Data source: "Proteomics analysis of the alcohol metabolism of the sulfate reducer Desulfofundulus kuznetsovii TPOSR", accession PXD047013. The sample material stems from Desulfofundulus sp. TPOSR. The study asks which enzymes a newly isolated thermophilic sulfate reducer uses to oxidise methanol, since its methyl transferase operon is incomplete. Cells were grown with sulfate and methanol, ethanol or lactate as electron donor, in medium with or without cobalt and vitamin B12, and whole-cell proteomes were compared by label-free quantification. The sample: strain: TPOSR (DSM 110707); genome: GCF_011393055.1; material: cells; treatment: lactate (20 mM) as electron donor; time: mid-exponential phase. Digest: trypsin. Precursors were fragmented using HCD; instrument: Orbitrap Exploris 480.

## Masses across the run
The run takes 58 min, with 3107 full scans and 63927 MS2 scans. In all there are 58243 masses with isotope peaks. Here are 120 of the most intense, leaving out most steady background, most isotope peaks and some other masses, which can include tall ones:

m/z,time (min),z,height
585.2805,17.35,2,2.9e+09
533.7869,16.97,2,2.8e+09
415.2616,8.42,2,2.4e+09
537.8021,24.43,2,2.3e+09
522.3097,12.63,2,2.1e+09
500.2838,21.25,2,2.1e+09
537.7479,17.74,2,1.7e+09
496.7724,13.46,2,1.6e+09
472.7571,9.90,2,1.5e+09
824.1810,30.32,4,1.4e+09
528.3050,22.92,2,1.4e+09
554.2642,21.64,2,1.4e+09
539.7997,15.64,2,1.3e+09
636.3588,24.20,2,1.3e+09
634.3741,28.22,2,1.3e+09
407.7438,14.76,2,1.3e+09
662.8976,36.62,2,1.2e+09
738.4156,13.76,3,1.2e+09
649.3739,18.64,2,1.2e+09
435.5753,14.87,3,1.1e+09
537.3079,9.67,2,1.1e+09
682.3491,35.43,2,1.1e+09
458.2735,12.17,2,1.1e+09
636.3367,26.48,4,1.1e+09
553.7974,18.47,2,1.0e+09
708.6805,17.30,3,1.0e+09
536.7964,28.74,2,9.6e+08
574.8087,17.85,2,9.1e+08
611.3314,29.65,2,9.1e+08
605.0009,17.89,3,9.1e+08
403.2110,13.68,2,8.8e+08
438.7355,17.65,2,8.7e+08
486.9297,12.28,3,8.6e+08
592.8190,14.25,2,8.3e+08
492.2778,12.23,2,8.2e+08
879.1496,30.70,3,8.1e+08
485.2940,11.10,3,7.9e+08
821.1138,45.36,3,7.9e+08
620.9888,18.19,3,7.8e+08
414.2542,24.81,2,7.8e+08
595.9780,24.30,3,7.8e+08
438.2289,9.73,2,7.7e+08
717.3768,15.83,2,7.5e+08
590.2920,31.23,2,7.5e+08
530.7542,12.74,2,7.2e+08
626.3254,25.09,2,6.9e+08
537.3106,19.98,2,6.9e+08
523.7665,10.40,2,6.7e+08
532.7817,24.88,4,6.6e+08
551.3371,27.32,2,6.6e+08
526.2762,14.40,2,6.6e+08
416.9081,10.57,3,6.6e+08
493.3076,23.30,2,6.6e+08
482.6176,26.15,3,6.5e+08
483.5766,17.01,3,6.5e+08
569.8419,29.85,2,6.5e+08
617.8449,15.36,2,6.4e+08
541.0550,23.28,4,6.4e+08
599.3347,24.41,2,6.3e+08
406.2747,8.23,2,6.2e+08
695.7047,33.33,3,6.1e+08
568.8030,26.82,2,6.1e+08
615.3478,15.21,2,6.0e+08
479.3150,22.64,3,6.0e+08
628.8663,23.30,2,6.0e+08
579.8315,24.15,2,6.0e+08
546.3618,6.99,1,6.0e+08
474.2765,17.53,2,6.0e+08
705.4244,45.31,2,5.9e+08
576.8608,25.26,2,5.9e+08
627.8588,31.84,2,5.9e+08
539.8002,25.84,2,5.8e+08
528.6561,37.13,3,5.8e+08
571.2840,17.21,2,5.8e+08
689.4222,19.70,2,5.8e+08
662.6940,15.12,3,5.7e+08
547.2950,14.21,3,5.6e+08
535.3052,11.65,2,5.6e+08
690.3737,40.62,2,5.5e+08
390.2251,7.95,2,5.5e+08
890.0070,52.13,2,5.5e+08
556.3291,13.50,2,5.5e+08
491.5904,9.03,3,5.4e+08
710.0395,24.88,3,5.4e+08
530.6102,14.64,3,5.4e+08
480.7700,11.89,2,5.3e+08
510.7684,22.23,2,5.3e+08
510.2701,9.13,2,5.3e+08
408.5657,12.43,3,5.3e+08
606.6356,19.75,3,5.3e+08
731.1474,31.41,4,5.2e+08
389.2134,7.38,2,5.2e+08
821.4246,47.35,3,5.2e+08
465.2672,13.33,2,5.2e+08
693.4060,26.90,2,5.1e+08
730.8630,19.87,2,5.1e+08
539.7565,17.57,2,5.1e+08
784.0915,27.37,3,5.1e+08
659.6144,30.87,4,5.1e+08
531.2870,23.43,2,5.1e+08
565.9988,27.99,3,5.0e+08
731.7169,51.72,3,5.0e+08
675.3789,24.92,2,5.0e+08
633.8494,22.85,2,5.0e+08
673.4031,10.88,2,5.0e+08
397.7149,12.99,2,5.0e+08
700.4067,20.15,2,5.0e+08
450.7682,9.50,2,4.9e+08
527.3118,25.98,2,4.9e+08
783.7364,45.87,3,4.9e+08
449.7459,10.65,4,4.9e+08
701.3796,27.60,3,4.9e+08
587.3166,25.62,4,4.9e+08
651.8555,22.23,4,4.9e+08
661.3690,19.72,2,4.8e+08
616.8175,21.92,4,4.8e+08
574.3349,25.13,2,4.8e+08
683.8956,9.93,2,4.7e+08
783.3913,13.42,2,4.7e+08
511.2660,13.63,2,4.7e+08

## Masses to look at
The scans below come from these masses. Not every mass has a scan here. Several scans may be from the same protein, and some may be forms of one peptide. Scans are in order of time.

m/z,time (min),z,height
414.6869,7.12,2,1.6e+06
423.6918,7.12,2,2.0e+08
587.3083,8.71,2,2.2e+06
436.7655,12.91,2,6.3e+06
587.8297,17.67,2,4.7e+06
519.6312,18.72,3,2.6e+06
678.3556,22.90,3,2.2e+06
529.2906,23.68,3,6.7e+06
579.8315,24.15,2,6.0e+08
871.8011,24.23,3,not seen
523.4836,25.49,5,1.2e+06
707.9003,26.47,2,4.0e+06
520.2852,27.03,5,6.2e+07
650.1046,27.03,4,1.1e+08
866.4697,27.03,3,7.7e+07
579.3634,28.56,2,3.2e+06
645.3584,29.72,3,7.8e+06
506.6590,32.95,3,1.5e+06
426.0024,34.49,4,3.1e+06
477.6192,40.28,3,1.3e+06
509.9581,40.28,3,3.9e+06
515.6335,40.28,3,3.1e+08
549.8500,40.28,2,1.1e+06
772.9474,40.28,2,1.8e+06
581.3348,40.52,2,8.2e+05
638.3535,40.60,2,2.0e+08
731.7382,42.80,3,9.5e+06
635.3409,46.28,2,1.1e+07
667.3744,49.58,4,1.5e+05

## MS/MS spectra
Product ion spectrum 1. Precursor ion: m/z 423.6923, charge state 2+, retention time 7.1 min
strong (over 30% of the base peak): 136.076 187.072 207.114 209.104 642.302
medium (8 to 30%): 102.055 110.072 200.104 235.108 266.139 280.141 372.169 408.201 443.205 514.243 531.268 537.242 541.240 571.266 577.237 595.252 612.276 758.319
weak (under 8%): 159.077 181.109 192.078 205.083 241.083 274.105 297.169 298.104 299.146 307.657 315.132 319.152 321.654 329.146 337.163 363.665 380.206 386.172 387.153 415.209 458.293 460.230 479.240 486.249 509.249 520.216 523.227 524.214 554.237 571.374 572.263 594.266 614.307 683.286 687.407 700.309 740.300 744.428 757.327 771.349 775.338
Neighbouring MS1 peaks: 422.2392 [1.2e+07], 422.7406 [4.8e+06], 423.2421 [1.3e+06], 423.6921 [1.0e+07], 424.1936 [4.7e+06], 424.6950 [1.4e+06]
Top hit: AYAHAQEG
Chance of being right: 99%
Other candidates: none found
Fragment assignments: 102.055 Imm-E; 110.072 Imm-H; 136.076 Imm-Y; 181.109 int(AH-CO); 187.072 y2-H2O; 200.104 int(AQ); 205.083 y2; 207.114 a2; 209.104 int(AH); 235.108 b2; 280.141 int(AHA); 315.132 y3-H2O; 321.654 b6++; 329.146 int(AQE); 337.163 int(HAQ); 372.169 int(YAH); 386.172 b7++; 387.153 y4-NH3; 408.201 int(AHAQ); 415.209 a4; 443.205 b4; 486.249 a5; 514.243 b5; 523.227 y5-H2O; 524.214 y5-NH3; 541.240 y5; 594.266 y6-H2O; 595.252 y6-NH3; 612.276 y6; 614.307 a6; 642.302 b6; 757.327 y7-H2O; 758.319 y7-NH3; 771.349 b7; 775.338 y7

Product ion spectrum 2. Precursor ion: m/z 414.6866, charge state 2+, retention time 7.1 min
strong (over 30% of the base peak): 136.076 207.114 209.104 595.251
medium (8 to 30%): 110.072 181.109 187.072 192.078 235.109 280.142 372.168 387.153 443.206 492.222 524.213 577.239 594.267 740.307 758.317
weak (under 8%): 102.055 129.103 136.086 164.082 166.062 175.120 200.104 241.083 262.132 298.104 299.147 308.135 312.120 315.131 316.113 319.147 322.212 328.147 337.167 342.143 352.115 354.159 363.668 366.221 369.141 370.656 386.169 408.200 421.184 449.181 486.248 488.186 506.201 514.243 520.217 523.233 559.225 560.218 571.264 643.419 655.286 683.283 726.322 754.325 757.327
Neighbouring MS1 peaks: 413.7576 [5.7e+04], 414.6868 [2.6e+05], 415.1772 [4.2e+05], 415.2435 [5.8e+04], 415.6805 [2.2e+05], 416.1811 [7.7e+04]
Relative to scan 1, this peptide measures about 18.01 Da lighter. The peaks in common include scan 1's b2, b4 and b5. Moved by the same mass: scan 1's y2 to 187.072, y5 to 523.233, y6 to 594.267, y7 to 757.327.
Top hit: AYAHAQE[-18.0106]G
Chance of being right: 85%
Other candidates: something else [15%]
Fragment assignments: 110.072 Imm-H; 136.076 Imm-Y; 181.109 int(AH-CO); 187.072 y2; 200.104 int(AQ); 207.114 a2; 209.104 int(AH); 235.109 b2; 280.142 int(AHA); 298.104 y3-NH3; 315.131 y3; 369.141 y4-NH3; 370.656 y7-NH3++; 372.168 int(YAH); 386.169 y4; 408.200 int(AHAQ); 443.206 b4; 486.248 a5; 506.201 y5-NH3; 514.243 b5; 523.233 y5; 577.239 y6-NH3; 594.267 y6; 740.307 y7-NH3; 757.327 y7

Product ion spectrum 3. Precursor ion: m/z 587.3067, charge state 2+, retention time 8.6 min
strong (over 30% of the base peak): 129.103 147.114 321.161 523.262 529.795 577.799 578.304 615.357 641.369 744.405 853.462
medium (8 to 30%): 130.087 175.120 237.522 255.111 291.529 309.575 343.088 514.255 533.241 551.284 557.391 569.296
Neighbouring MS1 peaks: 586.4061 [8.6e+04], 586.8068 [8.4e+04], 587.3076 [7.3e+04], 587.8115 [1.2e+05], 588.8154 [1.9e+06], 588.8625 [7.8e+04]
Top hit: not identified

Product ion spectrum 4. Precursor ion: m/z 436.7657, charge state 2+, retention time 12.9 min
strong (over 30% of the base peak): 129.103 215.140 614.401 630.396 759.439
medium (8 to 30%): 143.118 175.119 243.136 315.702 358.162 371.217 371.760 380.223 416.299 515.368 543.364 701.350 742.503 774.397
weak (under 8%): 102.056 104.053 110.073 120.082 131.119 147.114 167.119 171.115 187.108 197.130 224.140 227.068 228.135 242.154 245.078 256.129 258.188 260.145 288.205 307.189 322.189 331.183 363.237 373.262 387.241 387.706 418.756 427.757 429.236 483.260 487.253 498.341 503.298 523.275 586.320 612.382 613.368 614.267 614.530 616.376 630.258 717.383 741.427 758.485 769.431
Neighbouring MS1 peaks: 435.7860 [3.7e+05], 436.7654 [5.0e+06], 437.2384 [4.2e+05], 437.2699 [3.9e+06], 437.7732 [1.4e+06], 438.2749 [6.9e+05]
Top hit: LEDVKIR
Chance of being right: 50%
Other candidates: LEDVKLR [50%]
Mass alone cannot separate the I and L versions.
Fragment assignments under the best match: 102.056 Imm-E; 175.119 y1; 215.140 a2; 227.068 int(ED-H2O); 243.136 b2; 245.078 int(ED); 258.188 y4++; 288.205 y2; 307.189 y5-NH3++; 315.702 y5++; 358.162 b3; 371.217 y6-H2O++; 380.223 y6++; 416.299 y3; 427.757 precursor-H2O++; 498.341 y4-NH3; 515.368 y4; 612.382 y5-H2O; 613.368 y5-NH3; 630.396 y5; 741.427 y6-H2O; 759.439 y6

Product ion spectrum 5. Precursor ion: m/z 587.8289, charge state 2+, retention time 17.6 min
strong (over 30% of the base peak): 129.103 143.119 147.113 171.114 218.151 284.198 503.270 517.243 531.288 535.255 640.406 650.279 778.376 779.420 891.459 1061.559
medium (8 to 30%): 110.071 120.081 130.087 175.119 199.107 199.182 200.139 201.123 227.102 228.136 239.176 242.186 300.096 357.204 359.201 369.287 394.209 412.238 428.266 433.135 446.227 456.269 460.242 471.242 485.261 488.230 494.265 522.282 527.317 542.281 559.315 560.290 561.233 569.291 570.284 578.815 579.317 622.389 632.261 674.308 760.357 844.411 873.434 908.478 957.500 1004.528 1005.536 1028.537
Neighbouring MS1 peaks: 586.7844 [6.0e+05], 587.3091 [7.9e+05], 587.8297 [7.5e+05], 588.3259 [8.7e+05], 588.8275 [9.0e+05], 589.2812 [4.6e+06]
Top hit: IGIIKDW[+15.9949]DAK
Chance of being right: 75%
Other candidates: something else [25%]
Fragment assignments: 129.103 y1-H2O; 130.087 y1-NH3; 143.119 a2; 147.113 y1; 171.114 b2; 200.139 y2-H2O; 201.123 y2-NH3; 218.151 y2; 242.186 int(IK); 284.198 b3; 433.135 int(DW[+15.9949]D); 446.227 y7++; 494.265 y8-NH3++; 517.243 y4-H2O; 522.282 y9-H2O++; 531.288 y9++; 535.255 y4; 561.233 int(KDW[+15.9949]D); 579.317 precursor-NH3++; 622.389 b6-H2O; 632.261 y5-H2O; 640.406 b6; 650.279 y5; 760.357 y6-H2O; 778.376 y6; 891.459 y7; 957.500 b8; 1028.537 b9; 1061.559 y9

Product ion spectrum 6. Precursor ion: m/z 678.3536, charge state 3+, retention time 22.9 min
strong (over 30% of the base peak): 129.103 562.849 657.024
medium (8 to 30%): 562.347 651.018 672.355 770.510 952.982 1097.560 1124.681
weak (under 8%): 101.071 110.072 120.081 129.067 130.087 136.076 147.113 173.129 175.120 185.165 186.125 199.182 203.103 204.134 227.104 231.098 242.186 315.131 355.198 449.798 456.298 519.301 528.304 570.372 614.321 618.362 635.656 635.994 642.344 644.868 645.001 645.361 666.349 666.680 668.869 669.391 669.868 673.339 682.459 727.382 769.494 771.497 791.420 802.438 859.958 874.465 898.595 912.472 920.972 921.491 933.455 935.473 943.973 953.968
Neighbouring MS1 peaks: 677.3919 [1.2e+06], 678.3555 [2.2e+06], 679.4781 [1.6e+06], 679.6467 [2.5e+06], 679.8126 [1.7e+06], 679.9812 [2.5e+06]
Top hit: GGAEVENLRRELEKM[+15.9949]TGK
Chance of being right: 90%
Other candidates: none found
Fragment assignments: 129.103 y1-H2O; 130.087 y1-NH3; 147.113 y1; 186.125 y2-H2O; 204.134 y2; 315.131 b4; 645.361 y6-CH4SO; 657.024 precursor-CH4SO+++; 672.355 precursor-H2O+++; 727.382 b13++; 791.420 b14++; 859.958 y14++; 933.455 y8-H2O; 935.473 b17-NH3++; 943.973 b17++

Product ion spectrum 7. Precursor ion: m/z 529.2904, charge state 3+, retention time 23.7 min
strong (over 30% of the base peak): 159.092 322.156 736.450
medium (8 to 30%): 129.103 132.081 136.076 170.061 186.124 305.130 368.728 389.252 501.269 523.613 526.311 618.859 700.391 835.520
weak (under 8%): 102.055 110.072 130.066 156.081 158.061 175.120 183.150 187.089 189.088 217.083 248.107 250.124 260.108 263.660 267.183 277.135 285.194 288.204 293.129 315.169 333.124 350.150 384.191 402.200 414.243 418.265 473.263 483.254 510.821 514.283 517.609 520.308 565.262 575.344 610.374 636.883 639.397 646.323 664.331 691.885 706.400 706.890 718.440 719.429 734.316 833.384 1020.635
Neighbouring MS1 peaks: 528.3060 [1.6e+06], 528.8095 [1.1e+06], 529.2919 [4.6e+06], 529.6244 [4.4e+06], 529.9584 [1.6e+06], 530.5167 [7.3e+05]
Top hit: WYSEGKVPLHTLR
Chance of being right: 99%
Other candidates: none found
Fragment assignments: 102.055 Imm-E; 110.072 Imm-H; 136.076 Imm-Y; 159.092 Imm-W; 175.120 y1; 186.124 y3-H2O++; 189.088 int(SE-CO); 217.083 int(SE); 263.660 y4++; 285.194 int(GKV); 288.204 y2; 315.169 int(EGK); 322.156 a2; 350.150 b2; 368.728 y6++; 389.252 y3; 402.200 int(SEGK); 418.265 y7++; 510.821 y9++; 523.613 precursor-NH3+++; 526.311 y4; 575.344 y10++; 618.859 y11++; 639.397 y5; 700.391 y12++; 718.440 y6-H2O; 719.429 y6-NH3; 734.316 b6-NH3; 736.450 y6; 833.384 b7-NH3; 835.520 y7; 1020.635 y9

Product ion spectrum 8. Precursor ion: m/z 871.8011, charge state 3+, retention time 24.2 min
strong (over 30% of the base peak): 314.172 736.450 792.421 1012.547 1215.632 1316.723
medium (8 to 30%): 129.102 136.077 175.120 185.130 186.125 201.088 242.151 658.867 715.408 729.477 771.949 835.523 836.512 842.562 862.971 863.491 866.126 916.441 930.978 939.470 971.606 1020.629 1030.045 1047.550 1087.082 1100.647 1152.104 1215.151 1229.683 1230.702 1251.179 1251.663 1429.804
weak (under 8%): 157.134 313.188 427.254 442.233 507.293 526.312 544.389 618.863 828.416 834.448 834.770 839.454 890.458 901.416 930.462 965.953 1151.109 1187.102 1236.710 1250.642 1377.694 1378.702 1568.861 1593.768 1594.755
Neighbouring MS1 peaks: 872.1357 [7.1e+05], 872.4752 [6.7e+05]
Against scan 7, the neutral mass is about 1027.53 Da heavier. The peaks in common include scan 7's y1, y4, y6, y7, y9 and y11++. Moved by the same mass: that scan's b2 to 1377.694 (b12 here).
Top hit: LAGAEIARTEW[+15.9949]YSEGKVPLHTLR
Chance of being right: 75%
Other candidates: something else [25%]
Fragment assignments: 136.077 Imm-Y; 157.134 a2; 175.120 y1; 185.130 b2; 186.125 y3-H2O++; 201.088 int(AE); 242.151 b3; 313.188 b4; 314.172 int(AEI); 442.233 b5; 526.312 y4; 618.863 y11++; 736.450 y6; 792.421 y13-H2O++; 835.523 y7; 866.126 precursor-NH3+++; 930.462 b17-H2O++; 939.470 b17++; 1012.547 b10; 1020.629 y9; 1030.045 y17++; 1151.109 y19++; 1215.151 y21++; 1236.710 y11; 1250.642 y22++; 1377.694 b12; 1378.702 b12 M+1; 1593.768 b14

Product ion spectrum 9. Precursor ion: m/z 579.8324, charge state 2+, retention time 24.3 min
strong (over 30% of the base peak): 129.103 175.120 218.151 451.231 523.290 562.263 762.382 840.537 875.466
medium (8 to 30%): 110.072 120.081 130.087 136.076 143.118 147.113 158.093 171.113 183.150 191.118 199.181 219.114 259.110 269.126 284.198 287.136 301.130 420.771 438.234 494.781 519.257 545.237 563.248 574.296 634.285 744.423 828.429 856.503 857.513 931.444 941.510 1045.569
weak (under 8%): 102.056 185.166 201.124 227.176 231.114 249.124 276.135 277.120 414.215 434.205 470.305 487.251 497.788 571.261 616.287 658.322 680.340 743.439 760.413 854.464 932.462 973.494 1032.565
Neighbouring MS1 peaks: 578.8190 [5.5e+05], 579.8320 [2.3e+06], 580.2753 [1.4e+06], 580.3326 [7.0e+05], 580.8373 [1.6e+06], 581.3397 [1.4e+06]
Top hit: IGIIKDWDAK
Chance of being right: 99%
Other candidates: none found
Fragment assignments: 129.103 y1-H2O; 130.087 y1-NH3; 143.118 a2; 147.113 y1; 171.113 b2; 201.124 y2-NH3; 218.151 y2; 284.198 b3; 438.234 y7++; 494.781 y8++; 519.257 y4; 523.290 y9++; 545.237 int(KDWD); 634.285 y5; 762.382 y6; 875.466 y7; 941.510 b8; 1045.569 y9

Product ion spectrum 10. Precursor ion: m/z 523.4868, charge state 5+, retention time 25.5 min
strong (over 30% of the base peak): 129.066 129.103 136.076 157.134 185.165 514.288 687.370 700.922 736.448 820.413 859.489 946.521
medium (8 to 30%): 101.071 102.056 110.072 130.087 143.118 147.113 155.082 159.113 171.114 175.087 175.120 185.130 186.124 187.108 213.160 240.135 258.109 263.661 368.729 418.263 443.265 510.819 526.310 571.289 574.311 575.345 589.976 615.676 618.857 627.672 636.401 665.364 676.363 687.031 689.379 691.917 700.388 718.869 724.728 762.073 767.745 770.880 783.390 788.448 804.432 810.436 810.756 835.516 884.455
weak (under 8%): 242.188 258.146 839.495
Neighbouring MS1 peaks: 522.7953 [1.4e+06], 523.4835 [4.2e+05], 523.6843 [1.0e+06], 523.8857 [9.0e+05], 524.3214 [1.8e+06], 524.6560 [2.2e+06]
Against scan 7, this peptide measures about 1027.55 Da heavier. Recurring here: that scan's y6, y6++, y7, y7++, y9++, y10++, y11++ and y12++.
Top hit: LAGAEIARTEW[+15.9949]YSEGKVPLHTLR
Chance of being right: 55%
Other candidates: something else [45%]
Fragment assignments: 102.056 Imm-E; 110.072 Imm-H; 136.076 Imm-Y; 157.134 a2; 175.120 y1; 185.130 b2; 186.124 y3-H2O++; 258.109 int(GAE); 263.661 y4++; 368.729 y6++; 418.263 y7++; 510.819 y9++; 526.310 y4; 575.345 y10++; 618.857 y11++; 687.031 y17+++; 687.370 y17+++ M+1; 700.388 y12++; 724.728 y18+++; 736.448 y6; 767.745 y19+++; 810.436 y21+++; 835.516 y7

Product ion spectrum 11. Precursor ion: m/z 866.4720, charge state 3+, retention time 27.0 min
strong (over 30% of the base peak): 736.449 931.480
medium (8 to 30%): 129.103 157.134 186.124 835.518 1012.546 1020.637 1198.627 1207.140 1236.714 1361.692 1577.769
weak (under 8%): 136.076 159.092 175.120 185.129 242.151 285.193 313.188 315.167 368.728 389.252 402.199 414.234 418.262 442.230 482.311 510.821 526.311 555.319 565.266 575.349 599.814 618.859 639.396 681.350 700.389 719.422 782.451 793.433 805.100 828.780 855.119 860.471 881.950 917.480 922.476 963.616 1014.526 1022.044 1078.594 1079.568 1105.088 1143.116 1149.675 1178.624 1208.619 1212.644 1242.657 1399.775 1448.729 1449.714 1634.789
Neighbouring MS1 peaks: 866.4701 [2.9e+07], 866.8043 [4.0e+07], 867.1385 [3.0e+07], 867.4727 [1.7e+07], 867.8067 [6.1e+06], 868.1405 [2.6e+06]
Against scan 7, this peptide measures about 1011.54 Da heavier. Recurring here: that scan's y6++, y7, y7++, y9, y9++, y10++, y11++ and y12++. Moved by the same mass: scan 7's b2 to 1361.692 (b12 here).
Top hit: LAGAEIARTEWYSEGKVPLHTLR
Chance of being right: 99%
Other candidates: none found
Fragment assignments: 136.076 Imm-Y; 157.134 a2; 159.092 Imm-W; 175.120 y1; 185.129 b2; 186.124 y3-H2O++; 242.151 b3; 285.193 a4; 313.188 b4; 315.167 int(EGK); 368.728 y6++; 389.252 y3; 402.199 int(SEGK); 414.234 a5; 418.262 y7++; 442.230 b5; 482.311 y8++; 510.821 y9++; 526.311 y4; 555.319 b6; 575.349 y10++; 599.814 b11++; 618.859 y11++; 639.396 y5; 681.350 b12++; 700.389 y12++; 719.422 y6-NH3; 736.449 y6; 782.451 b8; 793.433 y13++; 805.100 y21+++; 828.780 y22+++; 835.518 y7; 860.471 precursor-H2O+++; 881.950 b16++; 922.476 b17-H2O++; 931.480 b17++; 963.616 y8; 1012.546 b10; 1020.637 y9; 1022.044 y17++; 1078.594 y18++; 1105.088 b20++; 1143.116 y19++; 1149.675 y10; 1178.624 y20++; 1198.627 b11; 1207.140 y21++; 1236.714 y11; 1242.657 y22++; 1361.692 b12; 1399.775 y12; 1448.729 b13; 1577.769 b14; 1634.789 b15

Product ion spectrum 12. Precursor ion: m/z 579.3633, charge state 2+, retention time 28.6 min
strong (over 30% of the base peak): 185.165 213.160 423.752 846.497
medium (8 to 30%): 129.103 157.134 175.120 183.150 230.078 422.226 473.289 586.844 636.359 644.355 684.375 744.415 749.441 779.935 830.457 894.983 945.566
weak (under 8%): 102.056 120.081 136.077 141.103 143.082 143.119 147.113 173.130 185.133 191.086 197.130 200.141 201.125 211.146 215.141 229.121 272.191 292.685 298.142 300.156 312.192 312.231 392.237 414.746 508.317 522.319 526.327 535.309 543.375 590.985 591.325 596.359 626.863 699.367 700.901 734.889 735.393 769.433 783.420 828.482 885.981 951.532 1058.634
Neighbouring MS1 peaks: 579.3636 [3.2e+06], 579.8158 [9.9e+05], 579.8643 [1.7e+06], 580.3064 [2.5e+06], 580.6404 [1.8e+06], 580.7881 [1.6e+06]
Top hit: VIVPLTLTSSK
Chance of being right: 99%
Other candidates: none found
Fragment assignments: 129.103 y1-H2O; 147.113 y1; 183.150 int(PL-CO); 185.165 a2; 197.130 int(VP); 211.146 int(PL); 213.160 b2; 215.141 int(LT); 312.192 int(PLT); 312.231 b3; 414.746 y8-H2O++; 422.226 y4; 423.752 y8++; 473.289 y9++; 526.327 int(PLTLT); 535.309 y5; 636.359 y6; 749.441 y7; 828.482 y8-H2O; 846.497 y8; 945.566 y9

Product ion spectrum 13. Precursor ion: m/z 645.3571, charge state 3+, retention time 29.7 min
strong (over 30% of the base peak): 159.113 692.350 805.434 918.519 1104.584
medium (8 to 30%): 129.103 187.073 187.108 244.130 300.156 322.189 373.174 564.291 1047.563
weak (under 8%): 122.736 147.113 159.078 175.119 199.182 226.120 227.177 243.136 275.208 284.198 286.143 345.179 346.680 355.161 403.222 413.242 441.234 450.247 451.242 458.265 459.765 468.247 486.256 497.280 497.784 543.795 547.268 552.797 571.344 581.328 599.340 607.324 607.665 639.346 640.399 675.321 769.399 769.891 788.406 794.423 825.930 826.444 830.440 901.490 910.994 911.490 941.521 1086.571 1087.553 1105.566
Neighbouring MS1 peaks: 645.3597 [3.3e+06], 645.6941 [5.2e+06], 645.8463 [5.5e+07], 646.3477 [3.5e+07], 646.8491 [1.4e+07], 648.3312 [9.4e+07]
Against scan 9, the neutral mass is about 775.40 Da heavier. Recurring here: that scan's b3, b8 and y1. Shifted by that mass, divided by the ion's charge: scan 9's y7++ to 825.930 (y13++ here), y9++ to 910.994 (y15++ here).
Top hit: IGIIKDWDAKWFADKK
Chance of being right: 90%
Other candidates: none found
Fragment assignments: 129.103 y1-H2O; 147.113 y1; 187.108 y3-NH3++; 275.208 y2; 284.198 b3; 497.280 y8++; 497.784 y8++ M+1; 607.665 y15+++; 639.346 precursor-H2O+++; 640.399 b6; 769.399 y12++; 794.423 y6; 825.930 y13++; 830.440 b14++; 910.994 y15++; 911.490 y15++ M+1; 941.521 b8
Probably mixed in: SVGELLQNQFR, charge 2, m/z 645.85; its peaks: 175.119 y1; 244.130 b3; 322.189 y2; 373.174 b4; 450.247 y3; 486.256 b5; 564.291 y4; 599.340 b6; 692.350 y5; 805.434 y6; 918.519 y7; 1047.563 y8; 1104.584 y9

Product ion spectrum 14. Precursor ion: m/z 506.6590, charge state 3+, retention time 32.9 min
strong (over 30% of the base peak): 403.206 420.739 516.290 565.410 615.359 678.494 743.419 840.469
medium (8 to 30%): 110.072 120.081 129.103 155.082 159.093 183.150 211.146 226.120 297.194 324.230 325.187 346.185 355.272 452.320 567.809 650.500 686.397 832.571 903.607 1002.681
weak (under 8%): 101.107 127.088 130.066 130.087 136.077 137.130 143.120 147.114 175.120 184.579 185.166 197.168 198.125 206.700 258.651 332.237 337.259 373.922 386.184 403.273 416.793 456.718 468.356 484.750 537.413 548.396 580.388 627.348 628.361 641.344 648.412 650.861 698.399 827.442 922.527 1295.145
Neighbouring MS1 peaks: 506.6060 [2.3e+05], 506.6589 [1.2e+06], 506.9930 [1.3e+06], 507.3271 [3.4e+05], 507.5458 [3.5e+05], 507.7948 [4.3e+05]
Top hit: KLLPLLPGAVIGNGR
Chance of being right: 99%
Other candidates: none found
Fragment assignments: 101.107 a1; 127.088 int(PG-CO); 155.082 int(PG); 175.120 y1; 183.150 int(LP-CO); 211.146 int(LP); 226.120 int(PGA); 258.651 y5++; 324.230 int(LLP); 325.187 int(PGAV); 337.259 b3-H2O; 346.185 y3; 355.272 b3; 386.184 y4-NH3; 403.206 y4; 416.793 b8++; 420.739 y9++; 452.320 b4; 516.290 y5; 537.413 a5; 565.410 b5; 615.359 y6; 650.500 a6; 678.494 b6; 686.397 y7; 743.419 y8; 832.571 b8; 840.469 y9; 903.607 b9; 1002.681 b10

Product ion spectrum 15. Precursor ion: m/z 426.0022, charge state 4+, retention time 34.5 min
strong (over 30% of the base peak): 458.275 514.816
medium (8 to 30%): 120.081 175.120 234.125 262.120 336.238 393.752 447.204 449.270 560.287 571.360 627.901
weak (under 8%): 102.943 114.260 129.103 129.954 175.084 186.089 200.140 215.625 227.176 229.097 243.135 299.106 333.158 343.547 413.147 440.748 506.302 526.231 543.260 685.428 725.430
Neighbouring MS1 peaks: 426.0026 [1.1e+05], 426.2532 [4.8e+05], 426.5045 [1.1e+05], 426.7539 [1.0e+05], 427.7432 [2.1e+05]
Top hit: NFANLLLEDVKIRR
Chance of being right: 99%
Other candidates: none found
Fragment assignments: 120.081 Imm-F; 175.120 y1; 186.089 int(AN); 227.176 int(LL); 234.125 a2; 243.135 int(LE); 262.120 b2; 333.158 b3; 336.238 y5++; 343.547 y8+++; 393.752 y6++; 447.204 b4; 449.270 y7-H2O++; 458.275 y7++; 506.302 y8-NH3++; 514.816 y8++; 543.260 b5-NH3; 560.287 b5; 571.360 y9++; 627.901 y10++

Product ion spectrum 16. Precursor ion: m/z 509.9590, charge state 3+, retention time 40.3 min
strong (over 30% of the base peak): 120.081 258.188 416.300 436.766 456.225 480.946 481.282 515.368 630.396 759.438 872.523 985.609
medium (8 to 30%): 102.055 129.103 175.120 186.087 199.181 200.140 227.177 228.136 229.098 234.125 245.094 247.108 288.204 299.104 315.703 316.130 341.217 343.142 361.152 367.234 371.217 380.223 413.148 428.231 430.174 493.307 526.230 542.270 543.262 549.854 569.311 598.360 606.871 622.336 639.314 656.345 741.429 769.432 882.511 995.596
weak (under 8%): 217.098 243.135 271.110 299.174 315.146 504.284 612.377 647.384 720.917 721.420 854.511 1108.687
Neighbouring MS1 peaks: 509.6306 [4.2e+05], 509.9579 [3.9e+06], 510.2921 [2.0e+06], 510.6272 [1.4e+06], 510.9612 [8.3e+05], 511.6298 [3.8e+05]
Top hit: N[-17.0265]FANLLLEDVKIR
Chance of being right: 70%
Other candidates: something else [30%]
Fragment assignments: 102.055 Imm-E; 120.081 Imm-F; 175.120 y1; 186.087 int(AN); 199.181 int(LL-CO); 200.140 y3-NH3++; 217.098 a2; 227.177 int(LL); 228.136 int(NL); 243.135 int(LE); 245.094 b2; 258.188 y4++; 288.204 y2; 299.104 b3-NH3; 299.174 int(ANL); 315.703 y5++; 316.130 b3; 341.217 int(NLL); 371.217 y6-H2O++; 380.223 y6++; 413.148 b4-NH3; 416.300 y3; 430.174 b4; 436.766 y7++; 493.307 y8++; 504.284 precursor-NH3+++; 515.368 y4; 526.230 b5-NH3; 543.262 b5; 549.854 y9++; 598.360 y10-NH3++; 606.871 y10++; 630.396 y5; 639.314 b6-NH3; 656.345 b6; 741.429 y6-H2O; 759.438 y6; 769.432 b7; 854.511 y7-H2O; 872.523 y7; 985.609 y8

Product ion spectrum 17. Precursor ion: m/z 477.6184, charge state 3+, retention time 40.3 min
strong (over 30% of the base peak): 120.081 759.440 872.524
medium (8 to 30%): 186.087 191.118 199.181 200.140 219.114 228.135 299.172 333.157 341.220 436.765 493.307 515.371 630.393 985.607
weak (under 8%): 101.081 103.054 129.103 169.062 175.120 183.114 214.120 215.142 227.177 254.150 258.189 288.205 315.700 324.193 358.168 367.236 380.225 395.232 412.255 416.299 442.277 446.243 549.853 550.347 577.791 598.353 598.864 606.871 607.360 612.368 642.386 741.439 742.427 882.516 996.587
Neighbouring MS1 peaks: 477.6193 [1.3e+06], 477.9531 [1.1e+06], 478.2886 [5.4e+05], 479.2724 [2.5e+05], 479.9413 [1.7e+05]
Top hit: FANLLLEDVKIR
Chance of being right: 99%
Other candidates: none found
Fragment assignments: 120.081 Imm-F; 175.120 y1; 186.087 int(AN); 191.118 a2; 199.181 int(LL-CO); 200.140 y3-NH3++; 219.114 b2; 227.177 int(LL); 228.135 int(NL); 258.189 y4++; 288.205 y2; 299.172 int(ANL); 315.700 y5++; 333.157 b3; 341.220 int(NLL); 380.225 y6++; 412.255 int(ANLL); 416.299 y3; 436.765 y7++; 446.243 b4; 493.307 y8++; 515.371 y4; 549.853 y9++; 598.353 y10-NH3++; 606.871 y10++; 630.393 y5; 642.386 y11++; 759.440 y6; 872.524 y7; 985.607 y8

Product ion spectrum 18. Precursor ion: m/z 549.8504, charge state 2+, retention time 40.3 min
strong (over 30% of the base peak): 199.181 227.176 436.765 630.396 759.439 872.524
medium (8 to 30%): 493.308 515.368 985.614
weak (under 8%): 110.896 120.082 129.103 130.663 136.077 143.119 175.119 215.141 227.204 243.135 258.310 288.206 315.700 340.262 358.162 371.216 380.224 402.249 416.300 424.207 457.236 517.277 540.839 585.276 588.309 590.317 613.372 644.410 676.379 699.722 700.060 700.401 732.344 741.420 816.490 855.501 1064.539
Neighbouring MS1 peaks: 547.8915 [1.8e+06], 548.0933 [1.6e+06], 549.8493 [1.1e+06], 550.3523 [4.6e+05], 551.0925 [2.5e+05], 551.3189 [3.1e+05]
Compared with scan 17, the neutral mass is about 332.15 Da lighter. The two peak together, so the shorter may have broken off the longer in the ion source. The peaks in common include that scan's y5, y5++, y6, y6++, y7, y7++, y8 and y8++.
Top hit: LLLEDVKIR
Chance of being right: 99%
Other candidates: none found
Fragment assignments: 175.119 y1; 199.181 a2; 215.141 int(LE-CO); 227.176 b2; 243.135 int(LE); 288.206 y2; 315.700 y5++; 340.262 b3; 358.162 int(LED); 371.216 y6-H2O++; 380.224 y6++; 416.300 y3; 436.765 y7++; 493.308 y8++; 515.368 y4; 540.839 precursor-H2O++; 613.372 y5-NH3; 630.396 y5; 759.439 y6; 855.501 y7-NH3; 872.524 y7; 985.614 y8

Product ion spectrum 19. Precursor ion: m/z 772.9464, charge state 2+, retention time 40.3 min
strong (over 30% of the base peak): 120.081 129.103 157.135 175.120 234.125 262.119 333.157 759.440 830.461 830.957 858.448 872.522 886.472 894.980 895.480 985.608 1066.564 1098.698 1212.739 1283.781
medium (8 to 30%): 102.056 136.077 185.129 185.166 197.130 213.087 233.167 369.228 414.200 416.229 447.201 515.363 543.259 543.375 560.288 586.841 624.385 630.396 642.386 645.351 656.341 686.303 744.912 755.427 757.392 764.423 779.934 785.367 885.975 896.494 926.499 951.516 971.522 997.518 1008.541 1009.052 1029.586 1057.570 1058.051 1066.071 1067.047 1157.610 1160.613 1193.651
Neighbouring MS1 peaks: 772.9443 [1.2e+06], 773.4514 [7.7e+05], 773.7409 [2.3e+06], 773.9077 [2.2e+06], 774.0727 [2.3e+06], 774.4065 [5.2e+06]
Against scan 17, the neutral mass is about 114.04 Da heavier. The two peak together, so the shorter may have broken off the longer in the ion source. The peaks in common include scan 17's y1, y4, y5, y6, y7, y8 and y11++. Moved by the same mass: scan 17's b2 to 333.157 (b3 here), b3 to 447.201 (b4 here), b4 to 560.288 (b5 here).
Top hit: NFANLLLEDVKIR
Chance of being right: 99%
Other candidates: none found
Fragment assignments: 102.056 Imm-E; 120.081 Imm-F; 175.120 y1; 234.125 a2; 262.119 b2; 333.157 b3; 447.201 b4; 515.363 y4; 543.259 b5-NH3; 560.288 b5; 630.396 y5; 642.386 y11++; 656.341 b6-NH3; 759.440 y6; 872.522 y7; 985.608 y8; 1098.698 y9; 1212.739 y10; 1283.781 y11
Probably mixed in: EGEDIAAVIVEPVAGNMGVVPPR, charge 3, m/z 773.74; its peaks: 369.228 y3; 624.385 y6; 686.303 b7; 755.427 y7; 785.367 b8; 997.518 b10; 1193.651 y12

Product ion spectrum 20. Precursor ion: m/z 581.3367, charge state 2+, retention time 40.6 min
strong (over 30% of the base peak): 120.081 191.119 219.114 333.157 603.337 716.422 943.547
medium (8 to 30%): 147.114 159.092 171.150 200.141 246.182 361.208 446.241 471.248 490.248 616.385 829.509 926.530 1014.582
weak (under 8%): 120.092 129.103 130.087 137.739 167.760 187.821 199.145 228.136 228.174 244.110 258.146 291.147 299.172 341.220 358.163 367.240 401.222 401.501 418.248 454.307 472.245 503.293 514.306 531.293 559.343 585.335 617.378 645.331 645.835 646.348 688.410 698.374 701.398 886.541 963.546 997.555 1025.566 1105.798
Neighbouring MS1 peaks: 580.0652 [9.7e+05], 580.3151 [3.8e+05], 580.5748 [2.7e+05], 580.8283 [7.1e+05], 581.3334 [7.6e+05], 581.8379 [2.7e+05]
Against scan 17, the neutral mass is about 269.17 Da lighter. Recurring here: that scan's b2, b3 and b4. Shifted by that mass: that scan's y7 to 603.337 (y5 here), y8 to 716.422 (y6 here).
Top hit: FANLLLEDVK
Chance of being right: 90%
Other candidates: none found
Fragment assignments: 120.081 Imm-F; 129.103 y1-H2O; 130.087 y1-NH3; 147.114 y1; 191.119 a2; 200.141 int(NL-CO); 219.114 b2; 228.136 int(NL); 228.174 y2-H2O; 246.182 y2; 299.172 int(ANL); 333.157 b3; 341.220 int(NLL); 358.163 int(LED); 361.208 y3; 418.248 a4; 446.241 b4; 454.307 int(NLLL); 471.248 int(LLED); 472.245 y4-H2O; 490.248 y4; 603.337 y5; 716.422 y6; 829.509 y7; 926.530 y8-NH3; 943.547 y8; 1014.582 y9

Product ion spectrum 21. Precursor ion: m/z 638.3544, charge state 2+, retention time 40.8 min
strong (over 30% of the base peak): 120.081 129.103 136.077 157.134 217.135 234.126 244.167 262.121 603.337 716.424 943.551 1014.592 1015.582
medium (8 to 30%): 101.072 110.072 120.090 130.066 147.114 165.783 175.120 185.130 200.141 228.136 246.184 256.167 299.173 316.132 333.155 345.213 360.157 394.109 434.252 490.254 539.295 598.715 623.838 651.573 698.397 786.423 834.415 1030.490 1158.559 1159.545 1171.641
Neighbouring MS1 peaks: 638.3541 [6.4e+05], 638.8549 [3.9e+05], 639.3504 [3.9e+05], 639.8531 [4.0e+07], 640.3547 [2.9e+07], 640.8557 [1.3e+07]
Against scan 20, this peptide measures about 114.04 Da heavier. Shared peaks include scan 20's y1, y2, y4, y5, y6, y8 and y9. Shifted by that mass: scan 20's b2 to 333.155 (b3 here).
Top hit: NFANLLLEDVK
Chance of being right: 99%
Other candidates: none found
Fragment assignments: 120.081 Imm-F; 129.103 y1-H2O; 147.114 y1; 200.141 int(NL-CO); 228.136 int(NL); 234.126 a2; 246.184 y2; 262.121 b2; 299.173 int(ANL); 316.132 b3-NH3; 333.155 b3; 490.254 y4; 603.337 y5; 716.424 y6; 943.551 y8; 1014.592 y9

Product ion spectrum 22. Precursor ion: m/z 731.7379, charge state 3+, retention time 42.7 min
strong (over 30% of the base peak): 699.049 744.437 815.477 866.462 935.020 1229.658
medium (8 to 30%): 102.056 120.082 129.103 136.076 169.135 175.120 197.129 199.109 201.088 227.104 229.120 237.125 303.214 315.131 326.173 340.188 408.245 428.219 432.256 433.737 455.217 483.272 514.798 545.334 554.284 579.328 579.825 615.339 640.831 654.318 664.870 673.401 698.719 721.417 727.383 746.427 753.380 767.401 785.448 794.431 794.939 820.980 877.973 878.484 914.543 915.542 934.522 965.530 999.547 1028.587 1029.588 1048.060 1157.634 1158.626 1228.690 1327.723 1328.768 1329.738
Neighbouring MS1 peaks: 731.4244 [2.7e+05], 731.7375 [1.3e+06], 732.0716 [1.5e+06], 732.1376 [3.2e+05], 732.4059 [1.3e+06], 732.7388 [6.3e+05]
Top hit: VPELDAQLVAENVAAQIEKR
Chance of being right: 99%
Other candidates: none found
Fragment assignments: 102.056 Imm-E; 169.135 a2; 175.120 y1; 197.129 b2; 303.214 y2; 315.131 int(DAQ); 326.173 b3; 340.188 int(PEL); 408.245 y7++; 428.219 int(LDAQ); 432.256 y3; 455.217 int(PELD); 514.798 y9++; 545.334 y4; 554.284 b5; 579.328 y10++; 673.401 y5; 744.437 y6; 753.380 b7; 815.477 y7; 866.462 b8; 877.973 y16++; 914.543 y8; 934.522 y17++; 965.530 b9; 1028.587 y9; 1029.588 y9 M+1; 1157.634 y10; 1327.723 y12

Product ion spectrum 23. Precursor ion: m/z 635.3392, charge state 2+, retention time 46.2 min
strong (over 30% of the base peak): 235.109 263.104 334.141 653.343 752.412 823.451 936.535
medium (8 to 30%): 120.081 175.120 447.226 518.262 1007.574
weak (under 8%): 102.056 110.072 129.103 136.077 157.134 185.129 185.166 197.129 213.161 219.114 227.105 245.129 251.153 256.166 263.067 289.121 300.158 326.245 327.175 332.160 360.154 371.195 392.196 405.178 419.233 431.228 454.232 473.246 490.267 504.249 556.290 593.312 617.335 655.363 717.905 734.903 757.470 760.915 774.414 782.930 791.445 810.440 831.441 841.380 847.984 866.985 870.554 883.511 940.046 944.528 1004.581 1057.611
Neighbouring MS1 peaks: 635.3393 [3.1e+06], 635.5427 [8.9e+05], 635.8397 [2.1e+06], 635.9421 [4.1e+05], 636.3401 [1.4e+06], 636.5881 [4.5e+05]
Top hit: DFALAVPFSFR
Chance of being right: 99%
Other candidates: none found
Fragment assignments: 120.081 Imm-F; 157.134 int(AL-CO); 175.120 y1; 185.129 int(AL); 197.129 int(VP); 219.114 int(FA); 235.109 a2; 245.129 int(PF); 256.166 int(ALA); 263.104 b2; 327.175 y5++; 332.160 int(PFS); 334.141 b3; 392.196 y3-NH3; 419.233 a4; 431.228 int(VPFS); 447.226 b4; 490.267 a5; 518.262 b5; 556.290 y4; 617.335 b6; 653.343 y5; 752.412 y6; 823.451 y7; 936.535 y8; 1007.574 y9

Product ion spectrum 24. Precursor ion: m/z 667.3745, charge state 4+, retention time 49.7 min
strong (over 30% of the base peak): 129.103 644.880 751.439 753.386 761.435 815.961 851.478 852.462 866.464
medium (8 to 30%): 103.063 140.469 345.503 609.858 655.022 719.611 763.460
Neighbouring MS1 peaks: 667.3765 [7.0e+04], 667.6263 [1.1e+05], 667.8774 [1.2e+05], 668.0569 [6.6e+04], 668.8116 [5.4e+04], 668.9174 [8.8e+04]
Against scan 22, the neutral mass is about 473.28 Da heavier. The peaks in common include that scan's b7 and b8. Moved by the same mass, divided by the ion's charge: that scan's y7++ to 644.880 (y11++ here), y9++ to 751.439 (y13++ here), y10++ to 815.961 (y14++ here).
Top hit: VPELDAQLVAENVAAQIEKRVAFR
Chance of being right: 90%
Other candidates: none found
Fragment assignments: 644.880 y11++; 751.439 y13++; 753.386 b7; 815.961 y14++; 851.478 y15++; 866.464 b8

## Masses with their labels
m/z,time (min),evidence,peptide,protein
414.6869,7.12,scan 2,AYAHAQE[-18.0106]G,rpsC
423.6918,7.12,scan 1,AYAHAQEG,rpsC
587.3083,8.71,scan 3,unknown,-
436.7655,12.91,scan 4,LEDVKIR (I or L uncertain),rpsC
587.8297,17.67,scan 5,IGIIKDW[+15.9949]DAK (uncertain),"rpsC, if the peptide is right"
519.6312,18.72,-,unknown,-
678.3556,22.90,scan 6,GGAEVENLRRELEKM[+15.9949]TGK,rpsC
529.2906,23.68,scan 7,WYSEGKVPLHTLR,rpsC
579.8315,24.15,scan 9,IGIIKDWDAK,rpsC
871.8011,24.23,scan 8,LAGAEIARTEW[+15.9949]YSEGKVPLHTLR (uncertain),"rpsC, if the peptide is right"
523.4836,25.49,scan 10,LAGAEIARTEW[+15.9949]YSEGKVPLHTLR (uncertain),"rpsC, if the peptide is right"
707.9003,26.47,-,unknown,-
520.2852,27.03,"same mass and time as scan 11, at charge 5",LAGAEIARTEWYSEGKVPLHTLR,rpsC
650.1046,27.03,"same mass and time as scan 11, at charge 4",LAGAEIARTEWYSEGKVPLHTLR,rpsC
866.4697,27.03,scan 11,LAGAEIARTEWYSEGKVPLHTLR,rpsC
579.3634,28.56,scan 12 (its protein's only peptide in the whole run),VIVPLTLTSSK,PQQ-like domain-containing protein (A0A1M6I126) (rests on one peptide)
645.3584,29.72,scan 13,IGIIKDWDAKWFADKK,rpsC
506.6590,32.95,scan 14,KLLPLLPGAVIGNGR,Oligosaccharide amylase (A0A1M6EYI8)
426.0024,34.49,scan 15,NFANLLLEDVKIRR,rpsC
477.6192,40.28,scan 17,FANLLLEDVKIR,rpsC
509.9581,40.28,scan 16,N[-17.0265]FANLLLEDVKIR (uncertain),"rpsC, if the peptide is right"
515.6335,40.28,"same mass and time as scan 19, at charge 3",NFANLLLEDVKIR,rpsC
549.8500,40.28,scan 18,LLLEDVKIR,rpsC
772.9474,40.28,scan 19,NFANLLLEDVKIR,rpsC
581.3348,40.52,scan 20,FANLLLEDVK,rpsC
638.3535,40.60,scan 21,NFANLLLEDVK,rpsC
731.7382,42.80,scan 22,VPELDAQLVAENVAAQIEKR,rpsC
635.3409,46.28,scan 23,DFALAVPFSFR,Glycosyltransferase involved in cell wall bisynthesis (A0A1M6DFF7)
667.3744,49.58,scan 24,VPELDAQLVAENVAAQIEKRVAFR,rpsC

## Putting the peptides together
- Scans 1, 2, 4, 6, 7, 9, 11, 13, 15, 17, 18, 19, 20, 21, 22 and 24: 15 peptides of Small ribosomal subunit protein uS3 (rpsC, A0A1M6G884, Desulfofundulus thermosubterraneus). These scans cover residues 12-41, 80-97, 108-131, 157-179 and 222-229 of its 229 residues. Scans 5, 8, 10 and 16 may belong here too.